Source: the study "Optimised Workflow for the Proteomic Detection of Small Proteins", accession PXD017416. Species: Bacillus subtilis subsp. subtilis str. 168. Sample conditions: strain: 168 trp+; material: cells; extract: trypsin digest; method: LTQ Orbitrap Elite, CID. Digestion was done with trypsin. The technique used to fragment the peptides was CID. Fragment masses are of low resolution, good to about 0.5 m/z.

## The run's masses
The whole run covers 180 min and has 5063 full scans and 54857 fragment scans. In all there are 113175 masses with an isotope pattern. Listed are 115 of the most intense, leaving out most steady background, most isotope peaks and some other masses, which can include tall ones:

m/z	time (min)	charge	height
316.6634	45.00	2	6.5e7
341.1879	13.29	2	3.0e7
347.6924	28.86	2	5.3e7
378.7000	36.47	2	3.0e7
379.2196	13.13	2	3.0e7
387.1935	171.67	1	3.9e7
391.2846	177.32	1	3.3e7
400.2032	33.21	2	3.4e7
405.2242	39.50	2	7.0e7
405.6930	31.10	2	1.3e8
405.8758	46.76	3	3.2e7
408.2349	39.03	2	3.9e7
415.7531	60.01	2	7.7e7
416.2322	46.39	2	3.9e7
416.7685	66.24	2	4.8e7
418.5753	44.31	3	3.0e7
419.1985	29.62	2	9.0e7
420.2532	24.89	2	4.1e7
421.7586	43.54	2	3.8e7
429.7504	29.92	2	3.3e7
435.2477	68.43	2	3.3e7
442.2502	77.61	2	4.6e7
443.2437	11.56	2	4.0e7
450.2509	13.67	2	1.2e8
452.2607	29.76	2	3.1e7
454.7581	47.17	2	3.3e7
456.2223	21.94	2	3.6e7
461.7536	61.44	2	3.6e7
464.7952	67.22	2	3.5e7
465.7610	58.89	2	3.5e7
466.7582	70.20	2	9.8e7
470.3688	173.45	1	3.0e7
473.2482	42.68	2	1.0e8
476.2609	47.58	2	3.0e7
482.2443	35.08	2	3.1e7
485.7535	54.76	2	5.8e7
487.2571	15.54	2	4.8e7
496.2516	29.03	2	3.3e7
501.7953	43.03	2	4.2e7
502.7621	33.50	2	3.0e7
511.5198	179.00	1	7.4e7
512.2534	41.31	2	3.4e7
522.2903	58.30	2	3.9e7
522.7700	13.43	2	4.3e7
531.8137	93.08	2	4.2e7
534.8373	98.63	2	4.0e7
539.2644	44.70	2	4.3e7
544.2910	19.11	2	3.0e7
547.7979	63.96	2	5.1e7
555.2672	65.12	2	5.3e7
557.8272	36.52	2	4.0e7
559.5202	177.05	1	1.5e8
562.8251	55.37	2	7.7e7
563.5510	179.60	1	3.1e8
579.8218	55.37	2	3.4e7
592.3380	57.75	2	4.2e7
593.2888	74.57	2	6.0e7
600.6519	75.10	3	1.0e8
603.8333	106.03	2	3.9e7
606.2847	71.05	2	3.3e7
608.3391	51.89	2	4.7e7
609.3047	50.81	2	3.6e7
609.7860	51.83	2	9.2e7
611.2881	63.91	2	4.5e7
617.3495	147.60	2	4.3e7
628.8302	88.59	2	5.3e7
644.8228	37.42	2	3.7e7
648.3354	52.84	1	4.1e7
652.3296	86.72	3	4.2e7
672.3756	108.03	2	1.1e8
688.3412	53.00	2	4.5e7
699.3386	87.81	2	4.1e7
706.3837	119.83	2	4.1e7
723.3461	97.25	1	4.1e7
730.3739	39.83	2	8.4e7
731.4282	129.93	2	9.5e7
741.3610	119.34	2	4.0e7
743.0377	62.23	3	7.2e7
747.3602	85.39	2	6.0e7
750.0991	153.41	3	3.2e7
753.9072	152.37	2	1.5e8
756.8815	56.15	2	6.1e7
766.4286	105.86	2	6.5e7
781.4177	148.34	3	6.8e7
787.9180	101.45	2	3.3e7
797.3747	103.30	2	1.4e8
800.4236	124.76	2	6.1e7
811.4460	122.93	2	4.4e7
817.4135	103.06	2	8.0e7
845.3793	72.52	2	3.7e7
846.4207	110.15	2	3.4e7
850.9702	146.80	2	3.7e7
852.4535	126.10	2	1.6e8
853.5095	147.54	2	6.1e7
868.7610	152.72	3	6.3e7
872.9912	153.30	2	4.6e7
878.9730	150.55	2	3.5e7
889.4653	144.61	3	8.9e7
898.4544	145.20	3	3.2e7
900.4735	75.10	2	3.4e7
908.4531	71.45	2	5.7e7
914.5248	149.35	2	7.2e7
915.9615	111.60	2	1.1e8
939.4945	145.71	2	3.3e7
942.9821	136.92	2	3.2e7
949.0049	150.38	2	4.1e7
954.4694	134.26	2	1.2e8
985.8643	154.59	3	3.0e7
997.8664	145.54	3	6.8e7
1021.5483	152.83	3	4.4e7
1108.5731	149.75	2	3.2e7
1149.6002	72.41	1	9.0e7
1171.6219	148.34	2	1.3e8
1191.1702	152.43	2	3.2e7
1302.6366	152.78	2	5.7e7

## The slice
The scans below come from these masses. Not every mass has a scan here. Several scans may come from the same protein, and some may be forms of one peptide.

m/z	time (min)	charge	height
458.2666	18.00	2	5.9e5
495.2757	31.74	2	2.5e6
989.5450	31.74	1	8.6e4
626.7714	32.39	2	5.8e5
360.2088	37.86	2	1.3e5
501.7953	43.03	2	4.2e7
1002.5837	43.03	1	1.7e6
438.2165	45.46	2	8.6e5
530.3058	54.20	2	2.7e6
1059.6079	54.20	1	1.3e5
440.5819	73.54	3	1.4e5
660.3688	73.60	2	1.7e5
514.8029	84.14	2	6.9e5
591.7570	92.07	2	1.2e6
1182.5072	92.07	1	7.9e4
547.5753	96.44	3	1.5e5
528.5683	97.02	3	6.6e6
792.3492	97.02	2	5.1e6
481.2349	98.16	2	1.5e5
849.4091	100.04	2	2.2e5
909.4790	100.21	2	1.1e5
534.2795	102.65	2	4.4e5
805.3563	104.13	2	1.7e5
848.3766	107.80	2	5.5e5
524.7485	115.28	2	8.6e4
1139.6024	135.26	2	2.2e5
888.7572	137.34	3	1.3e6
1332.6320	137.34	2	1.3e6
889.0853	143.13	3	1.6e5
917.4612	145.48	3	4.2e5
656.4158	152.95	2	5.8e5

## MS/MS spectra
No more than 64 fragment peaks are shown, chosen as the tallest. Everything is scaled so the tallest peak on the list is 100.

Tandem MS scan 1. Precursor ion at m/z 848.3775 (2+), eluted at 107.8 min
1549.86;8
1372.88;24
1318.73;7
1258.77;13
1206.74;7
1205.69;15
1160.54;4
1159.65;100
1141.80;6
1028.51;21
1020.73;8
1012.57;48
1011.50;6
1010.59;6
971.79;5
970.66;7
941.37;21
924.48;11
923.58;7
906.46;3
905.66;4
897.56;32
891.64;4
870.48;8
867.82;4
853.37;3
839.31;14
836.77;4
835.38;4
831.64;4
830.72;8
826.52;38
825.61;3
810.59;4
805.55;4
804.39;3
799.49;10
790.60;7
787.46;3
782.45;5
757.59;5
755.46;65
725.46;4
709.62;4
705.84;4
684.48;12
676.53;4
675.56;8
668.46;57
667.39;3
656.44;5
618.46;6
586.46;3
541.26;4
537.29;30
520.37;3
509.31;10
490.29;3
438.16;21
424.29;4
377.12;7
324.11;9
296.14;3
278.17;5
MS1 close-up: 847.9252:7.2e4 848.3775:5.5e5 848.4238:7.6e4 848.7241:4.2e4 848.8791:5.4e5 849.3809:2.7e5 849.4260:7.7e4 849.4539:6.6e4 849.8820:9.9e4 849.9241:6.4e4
Ranked matches:
1) C[+57.0215]YNVFDAASPFGGYK (prob. 99%)
What each peak is: 1159.65 [y11] | 755.46 [y7] | 668.46 [y6] | 1012.57 [y10] | 826.52 [y8] | 897.56 [y9] | 537.29 [b4] | 1372.88 [y13] | 1028.51 [b9] | 438.16 [b3] | 941.37 [b8] | 839.31 [precursor-H2O^2] | 1258.77 [y12] | 684.48 [b5] | 924.48 [b8-NH3] | 509.31 [a4] | 799.49 [b6] | 324.11 [b2] | 870.48 [b7] | 1549.86 [b14] | 923.58 [b8-H2O] | 1011.50 [b9-NH3] | 1010.59 [b9-H2O] | 782.45 [b6-NH3] | 656.44 [a5] | 1160.54 [y11 M+1] | 424.29 [y4] | 520.37 [b4-NH3] | 296.14 [a2] | 667.39 [b5-NH3] | 853.37 [b7-NH3]

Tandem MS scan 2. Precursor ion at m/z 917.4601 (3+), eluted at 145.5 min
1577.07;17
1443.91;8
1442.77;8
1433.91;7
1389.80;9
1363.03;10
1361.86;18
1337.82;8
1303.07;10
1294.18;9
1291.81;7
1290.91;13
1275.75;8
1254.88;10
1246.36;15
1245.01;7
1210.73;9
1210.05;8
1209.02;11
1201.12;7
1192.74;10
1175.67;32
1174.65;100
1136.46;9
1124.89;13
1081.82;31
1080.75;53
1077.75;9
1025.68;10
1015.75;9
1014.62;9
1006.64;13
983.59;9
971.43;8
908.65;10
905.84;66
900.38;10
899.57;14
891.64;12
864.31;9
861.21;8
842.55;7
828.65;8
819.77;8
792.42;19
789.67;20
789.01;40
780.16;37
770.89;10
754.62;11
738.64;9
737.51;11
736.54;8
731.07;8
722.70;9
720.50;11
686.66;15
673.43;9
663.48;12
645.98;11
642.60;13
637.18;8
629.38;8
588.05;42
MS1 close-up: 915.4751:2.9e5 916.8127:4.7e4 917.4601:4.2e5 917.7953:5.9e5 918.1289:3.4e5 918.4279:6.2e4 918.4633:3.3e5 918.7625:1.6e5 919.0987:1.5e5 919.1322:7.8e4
Ranked matches:
1) ELLNTLADH[+57.0215]LLANTPADVEEAMGQK (prob. 50%)
2) ELLNTLAD[+57.0215]HLLANTPADVEEAMGQK (prob. 10%)
3) [+57.0215]-ELLNTLADHLLANTPADVEEAMGQK (prob. 10%)
Too few site-determining ions to place the modification firmly.
What each peak is (best match): 1174.65 [y11] | 588.05 [y11^2] | 789.01 [b14^2] | 780.16 [b14-H2O^2] | 1175.67 [y11 M+1] | 792.42 [y7] | 1361.86 [b12] | 1577.07 [b14] | 686.66 [y13-H2O^2] | 1006.64 [y9] | 1290.91 [b11] | 891.64 [y8] | 663.48 [y6] | 737.51 [b7-H2O] | 645.98 [b11^2] | 1363.03 [b12 M+1] | 1254.88 [y23^2] | 1389.80 [y13] | 1077.75 [y10] | 864.31 [b16-H2O^2] | 1442.77 [y14-H2O] | 731.07 [y14^2] | 828.65 [b15-H2O^2] | 1443.91 [y14-H2O M+1] | 629.38 [y12-H2O^2] | 1275.75 [y12] | 1201.12 [b22-H2O^2] | 1291.81 [b11 M+1] | 842.55 [a8]

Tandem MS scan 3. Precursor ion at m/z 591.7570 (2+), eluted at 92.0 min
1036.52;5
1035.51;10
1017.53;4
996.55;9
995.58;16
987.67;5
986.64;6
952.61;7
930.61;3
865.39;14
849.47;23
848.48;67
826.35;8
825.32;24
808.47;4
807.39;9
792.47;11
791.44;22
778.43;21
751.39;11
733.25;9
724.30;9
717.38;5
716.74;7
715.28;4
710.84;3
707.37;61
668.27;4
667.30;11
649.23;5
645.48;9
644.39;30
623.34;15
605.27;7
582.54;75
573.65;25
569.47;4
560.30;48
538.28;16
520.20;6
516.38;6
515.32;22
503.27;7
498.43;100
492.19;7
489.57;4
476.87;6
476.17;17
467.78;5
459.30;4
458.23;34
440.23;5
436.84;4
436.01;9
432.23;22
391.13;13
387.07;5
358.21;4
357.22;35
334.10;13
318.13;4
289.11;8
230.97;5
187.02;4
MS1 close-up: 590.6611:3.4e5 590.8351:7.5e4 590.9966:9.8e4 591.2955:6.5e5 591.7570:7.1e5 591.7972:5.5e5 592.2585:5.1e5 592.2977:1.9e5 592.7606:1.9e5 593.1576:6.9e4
Ranked matches:
1) DDSSAFGAYLH (prob. 99%)
What each peak is: 582.54 [precursor-H2O^2] | 707.37 [y6] | 560.30 [y5] | 458.23 [b5-H2O] | 432.23 [y3] | 778.43 [y7] | 476.17 [b5] | 623.34 [b6] | 865.39 [y8] | 751.39 [b8] | 733.25 [b8-H2O] | 605.27 [b6-H2O] | 952.61 [y9] | 503.27 [y4] | 476.87 [y9^2] | 387.07 [b4-H2O] | 230.97 [b2] | 318.13 [b3] | 459.30 [b5-H2O M+1]

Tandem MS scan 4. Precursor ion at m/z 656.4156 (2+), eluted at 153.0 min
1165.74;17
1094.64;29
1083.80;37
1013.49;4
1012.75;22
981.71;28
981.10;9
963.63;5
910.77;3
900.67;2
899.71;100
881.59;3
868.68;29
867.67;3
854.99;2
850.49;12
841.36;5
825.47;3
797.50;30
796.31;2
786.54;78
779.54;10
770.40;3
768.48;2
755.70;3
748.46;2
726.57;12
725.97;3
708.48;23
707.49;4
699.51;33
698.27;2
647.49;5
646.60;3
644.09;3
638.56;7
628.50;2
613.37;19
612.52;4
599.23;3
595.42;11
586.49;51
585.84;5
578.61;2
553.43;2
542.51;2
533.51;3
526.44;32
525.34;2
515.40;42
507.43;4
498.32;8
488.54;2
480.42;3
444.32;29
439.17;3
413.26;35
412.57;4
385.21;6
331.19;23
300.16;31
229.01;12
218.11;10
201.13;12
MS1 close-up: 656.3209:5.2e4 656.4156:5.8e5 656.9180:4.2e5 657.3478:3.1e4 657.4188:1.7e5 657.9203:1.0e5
Ranked matches:
1) DIAILSLAALLAK (prob. 99%)
What each peak is: 899.71 [y9] | 786.54 [y8] | 586.49 [y6] | 515.40 [y5] | 1083.80 [y11] | 413.26 [b4] | 699.51 [y7] | 526.44 [b5] | 300.16 [b3] | 797.50 [b8] | 868.68 [b9] | 444.32 [y4] | 1094.64 [b11] | 981.71 [b10] | 331.19 [y3] | 708.48 [b7-H2O] | 1012.75 [y10] | 613.37 [b6] | 1165.74 [b12] | 229.01 [b2] | 201.13 [a2 or y2-NH3] | 726.57 [b7] | 850.49 [b9-H2O] | 595.42 [b6-H2O] | 218.11 [y2] | 779.54 [b8-H2O] | 963.63 [b10-H2O] | 647.49 [precursor-H2O^2] | 881.59 [y9-H2O] | 542.51 [y11^2] | 900.67 [y9 M+1] | 768.48 [y8-H2O]

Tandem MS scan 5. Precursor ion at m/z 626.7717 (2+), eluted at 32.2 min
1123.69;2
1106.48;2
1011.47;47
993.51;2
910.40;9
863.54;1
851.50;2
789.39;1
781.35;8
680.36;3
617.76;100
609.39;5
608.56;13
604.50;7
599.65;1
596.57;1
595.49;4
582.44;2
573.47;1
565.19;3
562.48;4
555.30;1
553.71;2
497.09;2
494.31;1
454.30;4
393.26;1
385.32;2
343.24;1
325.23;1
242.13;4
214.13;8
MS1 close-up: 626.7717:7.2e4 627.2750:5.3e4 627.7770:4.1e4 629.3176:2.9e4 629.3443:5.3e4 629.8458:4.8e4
Ranked matches:
1) [+57.0215]-ALTETDGDMDK (prob. 75%)
What each peak is: 617.76 [precursor-H2O^2] | 1011.47 [y9] | 910.40 [y8] | 214.13 [a2] | 781.35 [y7] | 242.13 [b2] | 454.30 [b4-H2O] | 680.36 [y6] | 565.19 [y5] | 993.51 [y9-H2O] | 343.24 [b3] | 555.30 [b5-H2O] | 325.23 [b3-H2O] | 393.26 [y3]

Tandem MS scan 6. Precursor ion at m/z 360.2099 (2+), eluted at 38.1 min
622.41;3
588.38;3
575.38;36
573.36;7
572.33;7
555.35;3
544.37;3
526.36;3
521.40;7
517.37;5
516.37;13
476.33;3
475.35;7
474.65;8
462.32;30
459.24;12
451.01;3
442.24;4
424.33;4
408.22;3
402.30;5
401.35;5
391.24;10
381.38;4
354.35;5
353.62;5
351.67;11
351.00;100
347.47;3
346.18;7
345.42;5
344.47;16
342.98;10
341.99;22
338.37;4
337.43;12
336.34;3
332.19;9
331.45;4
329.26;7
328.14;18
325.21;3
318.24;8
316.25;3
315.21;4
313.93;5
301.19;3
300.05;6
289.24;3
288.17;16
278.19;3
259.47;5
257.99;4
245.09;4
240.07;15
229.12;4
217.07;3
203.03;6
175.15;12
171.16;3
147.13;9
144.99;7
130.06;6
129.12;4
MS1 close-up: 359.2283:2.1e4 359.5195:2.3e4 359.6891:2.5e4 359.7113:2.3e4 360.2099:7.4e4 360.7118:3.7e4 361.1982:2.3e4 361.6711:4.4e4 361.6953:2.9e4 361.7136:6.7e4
Ranked matches:
1) GSIALMK (prob. 90%)
What each peak is: 351.00 [precursor-H2O^2] | 575.38 [y5] | 462.32 [y4] | 288.17 [y5^2] | 240.07 [b3-H2O] | 391.24 [y3] | 332.19 [y6^2] | 147.13 [y1] | 144.99 [b2] | 442.24 [b5] | 129.12 [y1-H2O] | 424.33 [b5-H2O] | 278.19 [y2] | 555.35 [b6-H2O]

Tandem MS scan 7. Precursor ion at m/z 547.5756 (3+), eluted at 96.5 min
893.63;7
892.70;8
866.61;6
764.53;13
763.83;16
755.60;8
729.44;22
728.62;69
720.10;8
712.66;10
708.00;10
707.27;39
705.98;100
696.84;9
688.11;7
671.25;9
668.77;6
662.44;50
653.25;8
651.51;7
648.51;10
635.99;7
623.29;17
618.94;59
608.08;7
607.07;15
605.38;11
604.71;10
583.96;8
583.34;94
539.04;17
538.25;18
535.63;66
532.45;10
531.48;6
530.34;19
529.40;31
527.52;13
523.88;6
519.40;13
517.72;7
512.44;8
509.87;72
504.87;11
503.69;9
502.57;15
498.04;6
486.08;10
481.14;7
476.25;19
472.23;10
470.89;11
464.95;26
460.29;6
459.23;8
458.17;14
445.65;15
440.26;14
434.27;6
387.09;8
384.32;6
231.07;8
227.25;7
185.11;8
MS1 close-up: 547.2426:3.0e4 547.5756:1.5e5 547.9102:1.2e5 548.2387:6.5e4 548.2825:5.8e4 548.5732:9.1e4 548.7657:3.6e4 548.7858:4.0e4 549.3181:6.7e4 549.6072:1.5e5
Ranked matches:
1) DDSSAFGAYLHM[+57.0215]GGR (prob. 25%)
2) DDSSAFGAYLH[+57.0215]MGGR (prob. 20%)
Too few site-determining ions to place the modification firmly.
What each peak is (best match): 705.98 [y13^2] | 509.87 [y9^2] | 618.94 [y11^2] | 662.44 [y12^2] | 476.25 [b5] | 623.29 [b6] | 763.83 [y14^2] | 445.65 [y7^2] | 458.17 [b5-H2O or b9^2] | 387.09 [b4-H2O] | 231.07 [b2] | 481.14 [y8^2]

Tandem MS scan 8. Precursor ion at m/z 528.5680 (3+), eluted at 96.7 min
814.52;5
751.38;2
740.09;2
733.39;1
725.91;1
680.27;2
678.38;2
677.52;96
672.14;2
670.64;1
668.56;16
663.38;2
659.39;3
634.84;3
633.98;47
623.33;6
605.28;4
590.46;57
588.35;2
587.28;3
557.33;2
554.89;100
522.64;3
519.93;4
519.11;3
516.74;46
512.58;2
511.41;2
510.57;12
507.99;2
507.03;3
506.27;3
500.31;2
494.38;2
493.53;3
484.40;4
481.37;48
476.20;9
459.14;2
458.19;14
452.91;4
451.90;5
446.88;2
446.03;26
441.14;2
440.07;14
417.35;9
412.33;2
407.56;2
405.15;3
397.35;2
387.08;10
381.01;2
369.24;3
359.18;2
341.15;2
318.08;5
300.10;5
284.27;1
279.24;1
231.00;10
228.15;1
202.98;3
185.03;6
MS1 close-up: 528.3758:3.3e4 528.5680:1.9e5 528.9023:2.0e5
Against scan 3, the neutral mass is about 401.18 Da heavier. Shared peaks include that scan's b2, b3, b5 and b6. Shifted by that mass, divided by the ion's charge: that scan's y9^2 to 677.52 (y13^2 here).
Ranked matches:
1) DDSSAFGAYLHMGGR (prob. 99%)
What each peak is: 554.89 [y10^2] | 677.52 [y13^2] | 590.46 [y11^2] | 481.37 [y9^2] | 633.98 [y12^2] | 446.03 [y13-H2O^3] | 231.00 [b2] | 387.08 [b4-H2O] | 417.35 [y7^2] | 476.20 [b5] | 623.33 [b6] | 318.08 [b3] | 300.10 [b3-H2O] | 605.28 [b6-H2O] | 405.15 [b4]

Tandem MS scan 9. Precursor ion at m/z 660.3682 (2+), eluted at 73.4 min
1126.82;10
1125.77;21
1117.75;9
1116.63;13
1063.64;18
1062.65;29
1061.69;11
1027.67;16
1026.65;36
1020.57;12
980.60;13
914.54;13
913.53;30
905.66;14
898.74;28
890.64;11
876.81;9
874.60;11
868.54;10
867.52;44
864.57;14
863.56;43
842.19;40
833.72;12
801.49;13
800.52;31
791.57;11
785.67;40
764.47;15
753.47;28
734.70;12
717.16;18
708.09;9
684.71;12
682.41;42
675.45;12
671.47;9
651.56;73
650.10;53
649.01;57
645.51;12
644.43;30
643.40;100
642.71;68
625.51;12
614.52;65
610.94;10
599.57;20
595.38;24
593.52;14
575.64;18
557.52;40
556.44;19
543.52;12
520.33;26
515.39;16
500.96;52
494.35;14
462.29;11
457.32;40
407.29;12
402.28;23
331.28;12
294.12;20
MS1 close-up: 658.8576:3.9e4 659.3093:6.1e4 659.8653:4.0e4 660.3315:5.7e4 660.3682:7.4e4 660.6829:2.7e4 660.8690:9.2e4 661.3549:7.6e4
Ranked matches:
1) GHVLLEDVPGVGK (prob. 99%)
What each peak is: 651.56 [precursor-H2O^2] | 863.56 [b8] | 457.32 [y5] | 1026.65 [y10] | 800.52 [y8] | 913.53 [y9] | 520.33 [b5] | 1125.77 [y11] | 294.12 [b3] | 556.44 [y6] | 1027.67 [y10 M+1] | 764.47 [b7] | 864.57 [b8 M+1] | 1116.63 [b11] | 914.54 [y9 M+1] | 801.49 [y8 M+1] | 407.29 [b4] | 1126.82 [y11 M+1] | 1117.75 [b11 M+1] | 671.47 [y7]

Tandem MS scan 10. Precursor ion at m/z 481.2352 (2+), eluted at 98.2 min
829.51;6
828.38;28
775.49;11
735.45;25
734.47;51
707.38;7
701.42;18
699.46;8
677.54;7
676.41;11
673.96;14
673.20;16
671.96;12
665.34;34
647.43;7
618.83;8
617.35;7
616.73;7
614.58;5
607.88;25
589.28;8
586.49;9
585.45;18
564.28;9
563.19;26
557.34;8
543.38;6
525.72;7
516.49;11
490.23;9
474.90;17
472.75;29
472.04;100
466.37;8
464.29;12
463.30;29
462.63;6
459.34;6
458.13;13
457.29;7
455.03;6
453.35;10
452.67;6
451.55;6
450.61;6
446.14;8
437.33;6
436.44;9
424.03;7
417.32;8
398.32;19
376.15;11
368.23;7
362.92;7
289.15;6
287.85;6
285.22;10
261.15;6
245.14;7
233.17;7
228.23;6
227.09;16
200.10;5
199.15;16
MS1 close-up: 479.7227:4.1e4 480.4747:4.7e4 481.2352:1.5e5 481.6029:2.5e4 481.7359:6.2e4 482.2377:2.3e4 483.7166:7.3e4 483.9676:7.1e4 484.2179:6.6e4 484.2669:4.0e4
Ranked matches:
1) SVWVNLED (prob. 99%)
What each peak is: 828.38 [b7] | 775.49 [y6] | 376.15 [y3] | 490.23 [y4] | 699.46 [b6] | 589.28 [y5] | 245.14 [y2-H2O] | 829.51 [b7 M+1]

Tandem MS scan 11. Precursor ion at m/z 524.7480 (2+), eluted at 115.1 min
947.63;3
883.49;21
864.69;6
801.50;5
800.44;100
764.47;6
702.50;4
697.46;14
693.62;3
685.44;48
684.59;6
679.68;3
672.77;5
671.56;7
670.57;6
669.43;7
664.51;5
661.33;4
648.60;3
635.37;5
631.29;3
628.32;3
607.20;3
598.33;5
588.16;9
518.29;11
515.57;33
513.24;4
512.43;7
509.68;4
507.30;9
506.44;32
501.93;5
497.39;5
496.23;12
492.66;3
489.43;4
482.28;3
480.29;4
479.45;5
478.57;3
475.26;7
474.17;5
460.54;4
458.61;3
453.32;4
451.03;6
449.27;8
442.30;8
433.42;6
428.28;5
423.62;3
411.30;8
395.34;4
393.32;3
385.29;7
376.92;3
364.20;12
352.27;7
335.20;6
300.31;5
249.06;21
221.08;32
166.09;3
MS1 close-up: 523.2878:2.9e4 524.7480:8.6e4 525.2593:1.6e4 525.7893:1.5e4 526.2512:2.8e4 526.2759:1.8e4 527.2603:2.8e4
Ranked matches:
1) TFDPHVWF (prob. 99%)
What each peak is: 800.44 [y6] | 685.44 [y5] | 515.57 [precursor-H2O^2] | 221.08 [a2] | 883.49 [b7] | 249.06 [b2] | 697.46 [b6] | 364.20 [b3] | 588.16 [y4] | 442.30 [b7^2] | 669.43 [a6] | 352.27 [y2] | 801.50 [y6 M+1] | 598.33 [b5] | 166.09 [y1]

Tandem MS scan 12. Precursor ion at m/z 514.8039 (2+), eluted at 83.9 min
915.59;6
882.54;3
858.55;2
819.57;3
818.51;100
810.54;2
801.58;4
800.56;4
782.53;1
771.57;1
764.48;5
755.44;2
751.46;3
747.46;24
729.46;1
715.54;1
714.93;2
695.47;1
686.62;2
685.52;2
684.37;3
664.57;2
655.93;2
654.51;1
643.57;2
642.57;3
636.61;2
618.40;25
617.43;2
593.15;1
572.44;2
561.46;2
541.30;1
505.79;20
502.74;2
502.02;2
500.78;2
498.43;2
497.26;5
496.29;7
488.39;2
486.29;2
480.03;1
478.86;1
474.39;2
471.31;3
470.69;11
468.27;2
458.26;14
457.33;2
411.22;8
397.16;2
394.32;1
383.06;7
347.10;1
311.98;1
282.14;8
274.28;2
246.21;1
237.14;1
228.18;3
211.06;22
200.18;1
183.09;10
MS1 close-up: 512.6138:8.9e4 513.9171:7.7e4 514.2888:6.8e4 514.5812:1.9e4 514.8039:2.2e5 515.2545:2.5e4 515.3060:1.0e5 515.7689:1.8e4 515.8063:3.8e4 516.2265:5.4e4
Ranked matches: no confident match

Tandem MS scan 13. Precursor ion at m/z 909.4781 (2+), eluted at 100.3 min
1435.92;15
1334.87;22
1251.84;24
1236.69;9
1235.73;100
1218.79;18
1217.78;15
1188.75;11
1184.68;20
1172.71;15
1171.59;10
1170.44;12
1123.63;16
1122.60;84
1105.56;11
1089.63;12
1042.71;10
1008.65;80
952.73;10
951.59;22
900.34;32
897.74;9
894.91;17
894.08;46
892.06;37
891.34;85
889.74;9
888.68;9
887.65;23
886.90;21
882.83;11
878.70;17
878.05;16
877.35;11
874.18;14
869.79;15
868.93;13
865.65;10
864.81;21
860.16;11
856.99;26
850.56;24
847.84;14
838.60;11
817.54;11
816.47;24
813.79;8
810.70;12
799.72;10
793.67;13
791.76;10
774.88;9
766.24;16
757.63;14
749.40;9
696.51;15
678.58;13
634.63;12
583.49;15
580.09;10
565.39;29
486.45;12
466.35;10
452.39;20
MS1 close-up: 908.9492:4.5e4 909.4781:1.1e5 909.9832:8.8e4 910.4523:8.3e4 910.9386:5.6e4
Ranked matches:
1) IGVLTVLNGTTDE[+57.0215]ETAK (prob. 35%)
2) IGVLTVLNGTTDEE[+57.0215]TAK (prob. 30%)
Too few site-determining ions to place the modification firmly.
What each peak is (best match): 1235.73 [y11] | 1122.60 [y10] | 1008.65 [y9] | 900.34 [precursor-H2O^2] | 850.56 [y7] | 951.59 [y8] | 1334.87 [y12] | 1123.63 [y10 M+1] | 1435.92 [y13] | 696.51 [b7] | 583.49 [b6] | 678.58 [b7-H2O] | 793.67 [b8-NH3] | 810.70 [b8] | 1105.56 [y10-NH3] | 952.73 [y8 M+1] | 466.35 [b5-H2O] | 749.40 [y6] | 1236.69 [y11 M+1]

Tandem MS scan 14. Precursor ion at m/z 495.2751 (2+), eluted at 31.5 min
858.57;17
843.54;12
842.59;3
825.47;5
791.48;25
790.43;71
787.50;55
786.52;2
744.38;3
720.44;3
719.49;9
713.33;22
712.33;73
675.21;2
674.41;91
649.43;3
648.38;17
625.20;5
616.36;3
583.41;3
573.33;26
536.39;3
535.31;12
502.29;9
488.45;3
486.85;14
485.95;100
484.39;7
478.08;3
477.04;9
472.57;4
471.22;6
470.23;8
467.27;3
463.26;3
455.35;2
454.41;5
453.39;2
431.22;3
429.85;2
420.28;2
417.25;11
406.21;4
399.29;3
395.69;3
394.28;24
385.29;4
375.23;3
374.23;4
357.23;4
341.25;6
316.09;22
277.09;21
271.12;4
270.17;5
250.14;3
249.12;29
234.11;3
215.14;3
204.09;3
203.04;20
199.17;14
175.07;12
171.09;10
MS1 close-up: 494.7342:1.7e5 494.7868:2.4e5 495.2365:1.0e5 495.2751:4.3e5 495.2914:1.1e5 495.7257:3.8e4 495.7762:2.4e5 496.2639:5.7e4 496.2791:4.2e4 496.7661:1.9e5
Ranked matches:
1) MAITAQQVK (prob. 99%)
What each peak is: 485.95 [precursor-H2O^2] | 674.41 [y6] | 787.50 [y7] | 573.33 [y5] | 394.28 [y7^2] | 316.09 [b3] | 203.04 [b2] | 858.57 [y8] | 843.54 [b8] | 175.07 [a2] | 417.25 [b4] | 502.29 [y4] | 470.23 [b5-H2O] | 825.47 [b8-H2O] | 374.23 [y3] | 357.23 [y3-NH3] | 744.38 [b7] | 616.36 [b6] | 399.29 [b4-H2O]

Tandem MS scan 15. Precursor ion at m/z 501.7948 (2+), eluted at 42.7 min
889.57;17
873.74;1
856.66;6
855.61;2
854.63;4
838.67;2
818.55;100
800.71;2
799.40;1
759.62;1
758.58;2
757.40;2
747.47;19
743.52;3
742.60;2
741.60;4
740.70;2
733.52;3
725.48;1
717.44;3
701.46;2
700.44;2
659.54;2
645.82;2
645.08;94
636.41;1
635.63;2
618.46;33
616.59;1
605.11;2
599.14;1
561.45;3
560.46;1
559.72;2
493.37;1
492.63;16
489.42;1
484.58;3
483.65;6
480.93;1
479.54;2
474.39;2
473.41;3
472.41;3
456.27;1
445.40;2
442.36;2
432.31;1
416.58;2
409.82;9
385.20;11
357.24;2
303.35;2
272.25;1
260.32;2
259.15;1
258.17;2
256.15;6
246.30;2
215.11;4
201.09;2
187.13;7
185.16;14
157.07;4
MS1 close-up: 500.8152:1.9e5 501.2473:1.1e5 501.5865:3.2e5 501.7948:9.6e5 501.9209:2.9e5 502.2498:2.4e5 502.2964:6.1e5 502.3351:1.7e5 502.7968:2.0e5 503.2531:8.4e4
Ranked matches:
1) IAAEGSTLIK (prob. 99%)
What each peak is: 818.55 [y8] | 618.46 [y6] | 747.47 [y7] | 889.57 [y9] | 492.63 [precursor-H2O^2] | 185.16 [b2] | 385.20 [b4] | 409.82 [y8^2] | 256.15 [b3] | 856.66 [b9] | 561.45 [y5] | 743.52 [b8] | 357.24 [a4] | 260.32 [y2] | 838.67 [b9-H2O] | 445.40 [y9^2]

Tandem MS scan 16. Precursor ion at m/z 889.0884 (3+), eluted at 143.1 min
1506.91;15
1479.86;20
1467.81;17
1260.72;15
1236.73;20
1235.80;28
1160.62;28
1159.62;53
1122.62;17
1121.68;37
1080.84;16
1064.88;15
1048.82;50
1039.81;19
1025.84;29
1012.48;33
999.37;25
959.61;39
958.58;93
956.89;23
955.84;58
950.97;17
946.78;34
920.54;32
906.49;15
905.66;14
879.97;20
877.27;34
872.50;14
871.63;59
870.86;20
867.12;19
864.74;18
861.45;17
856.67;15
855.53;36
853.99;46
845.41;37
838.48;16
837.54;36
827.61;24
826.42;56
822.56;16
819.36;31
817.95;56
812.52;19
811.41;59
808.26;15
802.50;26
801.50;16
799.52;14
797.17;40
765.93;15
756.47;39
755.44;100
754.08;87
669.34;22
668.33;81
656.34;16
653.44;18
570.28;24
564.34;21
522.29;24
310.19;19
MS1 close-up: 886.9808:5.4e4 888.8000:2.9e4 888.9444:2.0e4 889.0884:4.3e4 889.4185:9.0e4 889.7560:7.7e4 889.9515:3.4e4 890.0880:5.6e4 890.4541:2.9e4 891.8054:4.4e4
Relative to scan 1, this peptide measures about 969.50 Da heavier. The peaks in common include scan 1's y6, y7, y8, y10 and y11.
Ranked matches:
1) LQAGTVWVNC[+57.0215]YN[+0.9840]VFDAASPFGGYK (prob. 55%)
2) LQAGTVWVN[+0.9840]C[+57.0215]YNVFDAASPFGGYK (prob. 35%)
Too few site-determining ions to place the modification firmly.
What each peak is (best match): 755.44 [y7] | 754.08 [b13^2] | 668.33 [y6] | 955.84 [y17^2 or b17^2] | 826.42 [y8] | 1159.62 [y11] | 1048.82 [y18^2] | 1121.68 [b20^2] | 855.53 [b8] | 837.54 [b8-H2O] | 1012.48 [y10] | 920.54 [b16^2] | 1160.62 [y11 M+1] | 999.37 [b18^2] | 570.28 [b6] | 669.34 [y6 M+1] | 310.19 [y2] | 856.67 [b8 M+1]

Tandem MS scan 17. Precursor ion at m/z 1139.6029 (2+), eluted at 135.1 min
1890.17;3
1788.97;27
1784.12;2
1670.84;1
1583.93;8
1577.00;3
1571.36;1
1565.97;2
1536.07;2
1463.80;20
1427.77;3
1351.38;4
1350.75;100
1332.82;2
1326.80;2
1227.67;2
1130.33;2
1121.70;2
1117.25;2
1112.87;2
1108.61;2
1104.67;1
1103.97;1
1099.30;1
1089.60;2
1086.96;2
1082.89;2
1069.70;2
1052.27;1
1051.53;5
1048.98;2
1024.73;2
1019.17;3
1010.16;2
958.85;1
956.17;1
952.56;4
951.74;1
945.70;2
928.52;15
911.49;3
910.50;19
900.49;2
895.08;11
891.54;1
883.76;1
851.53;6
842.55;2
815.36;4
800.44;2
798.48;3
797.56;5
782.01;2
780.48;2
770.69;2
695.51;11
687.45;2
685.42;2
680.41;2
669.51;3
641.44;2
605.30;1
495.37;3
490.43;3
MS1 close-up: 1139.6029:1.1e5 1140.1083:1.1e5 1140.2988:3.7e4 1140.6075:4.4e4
Ranked matches:
1) IQFTPDLLPSDVTGVSIYNAK (prob. 99%)
What each peak is: 1350.75 [y13] | 1788.97 [y17] | 1463.80 [y14] | 910.50 [b8-H2O] | 928.52 [b8] | 695.51 [y6] | 895.08 [y17^2] | 1583.93 [b15] | 851.53 [y8] | 797.56 [b7-H2O] | 1051.53 [y10] | 815.36 [b7] | 952.56 [y9] | 490.43 [b4] | 1577.00 [y15] | 1890.17 [y18] | 495.37 [y4] | 1427.77 [b13] | 1019.17 [y19^2] | 1332.82 [y13-H2O] | 1565.97 [b15-H2O] | 945.70 [y18^2] | 1010.16 [y19-H2O^2] | 685.42 [b6-NH3]

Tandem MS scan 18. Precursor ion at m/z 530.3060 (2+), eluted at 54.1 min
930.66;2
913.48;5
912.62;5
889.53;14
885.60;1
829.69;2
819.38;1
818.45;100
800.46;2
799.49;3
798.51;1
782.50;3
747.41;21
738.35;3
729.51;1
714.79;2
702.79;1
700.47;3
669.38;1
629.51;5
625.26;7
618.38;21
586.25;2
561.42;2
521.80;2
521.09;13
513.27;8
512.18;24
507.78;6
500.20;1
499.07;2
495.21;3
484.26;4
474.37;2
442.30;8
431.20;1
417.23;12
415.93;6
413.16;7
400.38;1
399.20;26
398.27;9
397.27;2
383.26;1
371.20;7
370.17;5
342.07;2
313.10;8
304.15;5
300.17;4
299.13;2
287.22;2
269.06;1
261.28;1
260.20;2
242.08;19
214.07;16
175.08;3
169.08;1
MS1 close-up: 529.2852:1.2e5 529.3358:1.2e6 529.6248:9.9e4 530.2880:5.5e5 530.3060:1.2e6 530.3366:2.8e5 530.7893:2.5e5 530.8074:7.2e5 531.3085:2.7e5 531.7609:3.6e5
Compared with scan 15, this peptide measures about 57.02 Da heavier. Recurring here: scan 15's y2, y6, y7, y8 and y9. Moved by the same mass: that scan's b2 to 242.08, b3 to 313.10, b4 to 442.30, b9 to 913.48.
Ranked matches:
1) [+57.0215]-IAAEGSTLIK (prob. 85%)
What each peak is: 818.45 [y8] | 747.41 [y7] | 618.38 [y6] | 242.08 [b2] | 214.07 [a2] | 889.53 [y9] | 521.09 [precursor-H2O^2] | 313.10 [b3] | 442.30 [b4] | 913.48 [b9] | 782.50 [b8-H2O] | 260.20 [y2] | 474.37 [y4] | 586.25 [b6] | 819.38 [y8 M+1]

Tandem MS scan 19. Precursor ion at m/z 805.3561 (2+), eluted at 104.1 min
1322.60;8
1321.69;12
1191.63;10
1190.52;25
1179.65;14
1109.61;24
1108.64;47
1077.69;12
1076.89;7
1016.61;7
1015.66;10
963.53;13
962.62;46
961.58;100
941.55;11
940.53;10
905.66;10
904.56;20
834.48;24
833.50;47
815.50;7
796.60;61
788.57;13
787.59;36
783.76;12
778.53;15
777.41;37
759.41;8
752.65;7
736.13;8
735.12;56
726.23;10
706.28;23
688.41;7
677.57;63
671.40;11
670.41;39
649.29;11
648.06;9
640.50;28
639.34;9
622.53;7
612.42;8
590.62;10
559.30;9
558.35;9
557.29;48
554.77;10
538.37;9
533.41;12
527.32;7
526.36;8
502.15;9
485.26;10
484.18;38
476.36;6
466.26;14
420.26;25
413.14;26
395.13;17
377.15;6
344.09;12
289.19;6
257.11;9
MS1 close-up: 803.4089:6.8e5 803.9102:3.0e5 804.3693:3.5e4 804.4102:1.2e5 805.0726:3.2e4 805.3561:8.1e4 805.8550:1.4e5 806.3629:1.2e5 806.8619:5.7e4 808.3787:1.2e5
Against scan 8, the neutral mass is about 26.02 Da heavier. The peaks in common include scan 8's y10^2, y11^2 and y13^2. Shifted by that mass: scan 8's b2 to 257.11, b3 to 344.09, b5 to 502.15, b6 to 649.29.
Ranked matches:
1) [+26.0157]-DDSSAFGAYLHMGGR (prob. 90%)
What each peak is: 961.58 [y9] | 677.57 [y13^2] | 796.60 [precursor-H2O^2] | 735.12 [y14^2] | 557.29 [y5] | 833.50 [y7] | 1108.64 [y10] | 962.62 [y9 M+1] | 670.41 [y6] | 484.18 [b5-H2O] | 777.41 [b8] | 413.14 [b4-H2O] | 1190.52 [b11] | 420.26 [y4] | 1109.61 [y10 M+1] | 834.48 [y7 M+1] | 706.28 [b7] | 904.56 [y8] | 778.53 [b8 M+1] | 1179.65 [y11] | 344.09 [b3] | 1321.69 [b12] | 671.40 [y6 M+1] | 649.29 [b6] | 940.53 [b9] | 1191.63 [b11 M+1] | 590.62 [y11^2] | 554.77 [y10^2] | 905.66 [y8 M+1] | 485.26 [b5-H2O M+1] | 502.15 [b5] | 558.35 [y5 M+1] | 257.11 [b2] | 1322.60 [b12 M+1] | 759.41 [b8-H2O] | 688.41 [b7-H2O] | 815.50 [y7-H2O] | 289.19 [y3]

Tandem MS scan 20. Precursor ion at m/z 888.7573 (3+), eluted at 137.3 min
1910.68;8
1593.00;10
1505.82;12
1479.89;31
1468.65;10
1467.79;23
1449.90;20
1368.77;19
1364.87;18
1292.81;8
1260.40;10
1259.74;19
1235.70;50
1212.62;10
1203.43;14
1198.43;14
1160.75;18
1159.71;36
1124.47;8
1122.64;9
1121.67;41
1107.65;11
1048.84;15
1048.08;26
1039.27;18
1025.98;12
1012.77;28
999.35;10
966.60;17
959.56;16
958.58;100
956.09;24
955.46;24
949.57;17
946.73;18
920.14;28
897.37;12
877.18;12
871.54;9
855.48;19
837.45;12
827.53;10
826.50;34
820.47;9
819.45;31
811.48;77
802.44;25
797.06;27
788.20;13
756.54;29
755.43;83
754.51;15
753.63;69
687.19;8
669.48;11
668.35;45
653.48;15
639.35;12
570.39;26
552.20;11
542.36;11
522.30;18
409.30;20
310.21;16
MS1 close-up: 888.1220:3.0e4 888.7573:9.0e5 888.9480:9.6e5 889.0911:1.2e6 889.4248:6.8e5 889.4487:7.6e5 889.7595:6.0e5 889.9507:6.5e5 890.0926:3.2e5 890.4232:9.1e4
Relative to scan 1, the neutral mass is about 968.51 Da heavier. Recurring here: scan 1's y6, y7, y8, y9, y10 and y11. Moved by the same mass: that scan's b2 to 1292.81 (b11 here), b4 to 1505.82 (b13 here).
Ranked matches:
1) LQAGTVWVNC[+57.0215]YNVFDAASPFGGYK (prob. 90%)
What each peak is: 755.43 [y7] | 753.63 [b13^2] | 668.35 [y6] | 1159.71 [y11] | 826.50 [y8] | 920.14 [b16^2] | 1012.77 [y10] | 570.39 [b6] | 855.48 [b8] | 1259.74 [b23^2] | 1160.75 [y11 M+1] | 946.73 [b17-H2O^2 or y17-NH3^2] | 310.21 [y2] | 1505.82 [b13] | 837.45 [b8-H2O] | 897.37 [y9] | 669.48 [y6 M+1] | 542.36 [a6] | 827.53 [y8 M+1] | 999.35 [b18^2] | 1292.81 [b11] | 687.19 [y13^2]

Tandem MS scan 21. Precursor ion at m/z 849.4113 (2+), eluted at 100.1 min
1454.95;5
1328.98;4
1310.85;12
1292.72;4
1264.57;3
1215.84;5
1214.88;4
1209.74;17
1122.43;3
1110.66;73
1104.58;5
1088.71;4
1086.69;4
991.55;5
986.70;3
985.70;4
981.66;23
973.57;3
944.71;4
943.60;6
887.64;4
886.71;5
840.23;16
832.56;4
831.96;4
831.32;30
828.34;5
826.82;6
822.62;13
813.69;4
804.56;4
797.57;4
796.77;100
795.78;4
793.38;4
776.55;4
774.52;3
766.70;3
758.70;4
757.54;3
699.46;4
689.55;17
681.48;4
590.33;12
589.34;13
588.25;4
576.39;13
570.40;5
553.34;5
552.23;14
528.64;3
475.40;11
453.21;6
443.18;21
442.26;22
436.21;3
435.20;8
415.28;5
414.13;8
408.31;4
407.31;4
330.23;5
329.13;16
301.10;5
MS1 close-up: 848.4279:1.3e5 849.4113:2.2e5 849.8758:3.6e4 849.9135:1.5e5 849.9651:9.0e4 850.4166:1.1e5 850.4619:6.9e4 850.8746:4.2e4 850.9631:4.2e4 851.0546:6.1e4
Ranked matches:
1) ENGSTVEEYITSAVAK (prob. 99%)
What each peak is: 1110.66 [y10] | 981.66 [y9] | 689.55 [y7] | 1209.74 [y11] | 840.23 [precursor-H2O^2] | 576.39 [y6] | 1310.85 [y12] | 475.40 [y5] | 991.55 [b9-H2O] | 301.10 [b3] | 1104.58 [b10-H2O] | 570.40 [b6-H2O] | 1454.95 [y14] | 588.25 [b6]

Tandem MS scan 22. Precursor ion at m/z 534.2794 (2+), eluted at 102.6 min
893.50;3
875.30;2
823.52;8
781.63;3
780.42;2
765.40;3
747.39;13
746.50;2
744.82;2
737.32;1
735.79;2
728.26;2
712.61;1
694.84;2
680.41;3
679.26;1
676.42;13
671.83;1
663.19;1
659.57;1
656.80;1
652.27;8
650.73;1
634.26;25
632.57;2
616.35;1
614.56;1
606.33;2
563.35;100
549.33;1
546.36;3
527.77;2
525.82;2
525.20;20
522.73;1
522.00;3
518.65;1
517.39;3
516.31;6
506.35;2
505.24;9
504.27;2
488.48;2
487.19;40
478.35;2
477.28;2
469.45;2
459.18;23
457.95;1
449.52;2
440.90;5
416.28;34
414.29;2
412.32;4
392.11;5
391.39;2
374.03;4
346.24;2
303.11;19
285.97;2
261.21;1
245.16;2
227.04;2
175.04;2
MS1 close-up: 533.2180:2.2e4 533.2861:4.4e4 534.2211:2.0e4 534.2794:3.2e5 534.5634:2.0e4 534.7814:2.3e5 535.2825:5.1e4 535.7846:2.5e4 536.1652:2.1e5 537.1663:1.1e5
Ranked matches:
1) EDFIFLQR (prob. 99%)
What each peak is: 563.35 [y4] | 487.19 [b4-H2O] | 416.28 [y3] | 634.26 [b5-H2O] | 525.20 [precursor-H2O^2] | 303.11 [y2] | 676.42 [y5] | 747.39 [b6-H2O] | 505.24 [b4] | 652.27 [b5] | 823.52 [y6] | 392.11 [b3] | 374.03 [b3-H2O] | 412.32 [y6^2] | 765.40 [b6] | 546.36 [y4-NH3] | 893.50 [b7] | 506.35 [b4 M+1] | 245.16 [b2]

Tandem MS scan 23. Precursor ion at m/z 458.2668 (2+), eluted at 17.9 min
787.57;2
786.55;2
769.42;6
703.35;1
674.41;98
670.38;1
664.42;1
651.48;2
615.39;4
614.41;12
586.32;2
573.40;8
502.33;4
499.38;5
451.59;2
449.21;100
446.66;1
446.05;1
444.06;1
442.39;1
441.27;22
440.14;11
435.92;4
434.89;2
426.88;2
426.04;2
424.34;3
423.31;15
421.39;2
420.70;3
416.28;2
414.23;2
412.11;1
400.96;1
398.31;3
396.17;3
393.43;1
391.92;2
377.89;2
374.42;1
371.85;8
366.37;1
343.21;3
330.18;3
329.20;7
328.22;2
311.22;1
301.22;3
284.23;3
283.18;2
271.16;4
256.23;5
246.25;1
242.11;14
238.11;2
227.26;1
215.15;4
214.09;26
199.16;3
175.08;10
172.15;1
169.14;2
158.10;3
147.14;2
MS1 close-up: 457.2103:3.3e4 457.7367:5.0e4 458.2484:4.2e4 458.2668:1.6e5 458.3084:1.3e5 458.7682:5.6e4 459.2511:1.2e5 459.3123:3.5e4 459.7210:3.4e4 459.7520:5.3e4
Relative to scan 14, the neutral mass is about 74.02 Da lighter. Recurring here: that scan's y4, y5 and y6. Shifted by that mass: scan 14's b3 to 242.11 (b2 here), b4 to 343.21 (b3 here).
Ranked matches:
1) [+57.0215]-AITAQQVK (prob. 85%)
What each peak is: 449.21 [precursor-H2O^2] | 674.41 [y6] | 214.09 [a2] | 242.11 [b2] | 573.40 [y5] | 502.33 [y4] | 343.21 [b3] | 396.17 [b4-H2O] | 414.23 [b4]

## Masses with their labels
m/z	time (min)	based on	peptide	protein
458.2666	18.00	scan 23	[+57.0215]-AITAQQVK	tsf
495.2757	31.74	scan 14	MAITAQQVK	tsf
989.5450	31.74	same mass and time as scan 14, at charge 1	MAITAQQVK	tsf
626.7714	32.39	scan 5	[+57.0215]-ALTETDGDMDK (uncertain)	tsf, if the peptide is right
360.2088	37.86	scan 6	GSIALMK	yeaC
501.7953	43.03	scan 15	IAAEGSTLIK	tsf
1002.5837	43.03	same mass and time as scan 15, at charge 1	IAAEGSTLIK	tsf
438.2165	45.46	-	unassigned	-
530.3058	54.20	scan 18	[+57.0215]-IAAEGSTLIK	tsf
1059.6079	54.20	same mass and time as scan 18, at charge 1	[+57.0215]-IAAEGSTLIK	tsf
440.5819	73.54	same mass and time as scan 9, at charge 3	GHVLLEDVPGVGK	yeaC
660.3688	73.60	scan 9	GHVLLEDVPGVGK	yeaC
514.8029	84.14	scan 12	unassigned	-
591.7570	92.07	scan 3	DDSSAFGAYLH	tsf
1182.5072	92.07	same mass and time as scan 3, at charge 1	DDSSAFGAYLH	tsf
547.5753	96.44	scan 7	DDSSAFGAYLHM[+57.0215]GGR (only a guess)	tsf, if the peptide is right
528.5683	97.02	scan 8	DDSSAFGAYLHMGGR	tsf
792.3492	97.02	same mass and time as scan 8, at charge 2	DDSSAFGAYLHMGGR	tsf
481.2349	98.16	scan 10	SVWVNLED	dhaS
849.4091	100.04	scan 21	ENGSTVEEYITSAVAK	tsf
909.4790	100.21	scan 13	IGVLTVLNGTTDE[+57.0215]ETAK (only a guess)	tsf, if the peptide is right
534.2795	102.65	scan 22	EDFIFLQR	yeaC
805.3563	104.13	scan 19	[+26.0157]-DDSSAFGAYLHMGGR	tsf
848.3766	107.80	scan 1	C[+57.0215]YNVFDAASPFGGYK	dhaS
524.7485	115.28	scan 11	TFDPHVWF	mntA
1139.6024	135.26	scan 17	IQFTPDLLPSDVTGVSIYNAK	yeaC
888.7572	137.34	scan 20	LQAGTVWVNC[+57.0215]YNVFDAASPFGGYK	dhaS
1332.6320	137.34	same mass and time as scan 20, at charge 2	LQAGTVWVNC[+57.0215]YNVFDAASPFGGYK	dhaS
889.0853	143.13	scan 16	LQAGTVWVNC[+57.0215]YN[+0.9840]VFDAASPFGGYK (site uncertain)	dhaS
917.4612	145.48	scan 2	ELLNTLADH[+57.0215]LLANTPADVEEAMGQK (only a guess)	tsf, if the peptide is right
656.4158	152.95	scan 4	DIAILSLAALLAK	yeaC

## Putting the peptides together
- Scans 1, 10, 16 and 20: 3 peptides of Putative aldehyde dehydrogenase DhaS (dhaS, O34660). These scans cover residues 444-467 and 488-495 of its 495 residues.
- Scans 3, 8, 14, 15, 18, 19, 21 and 23: 6 peptides of Elongation factor Ts (tsf, P80700). These scans cover residues 1-9, 55-64, 116-131 and 147-161 of its 293 residues. Scans 2, 5, 7 and 13 may belong here too.
- Scans 4, 6, 9, 17 and 22: 5 peptides of Uncharacterized protein YeaC (yeaC, P94474). These scans cover residues 27-52, 70-90, 206-213 and 249-255 of its 320 residues.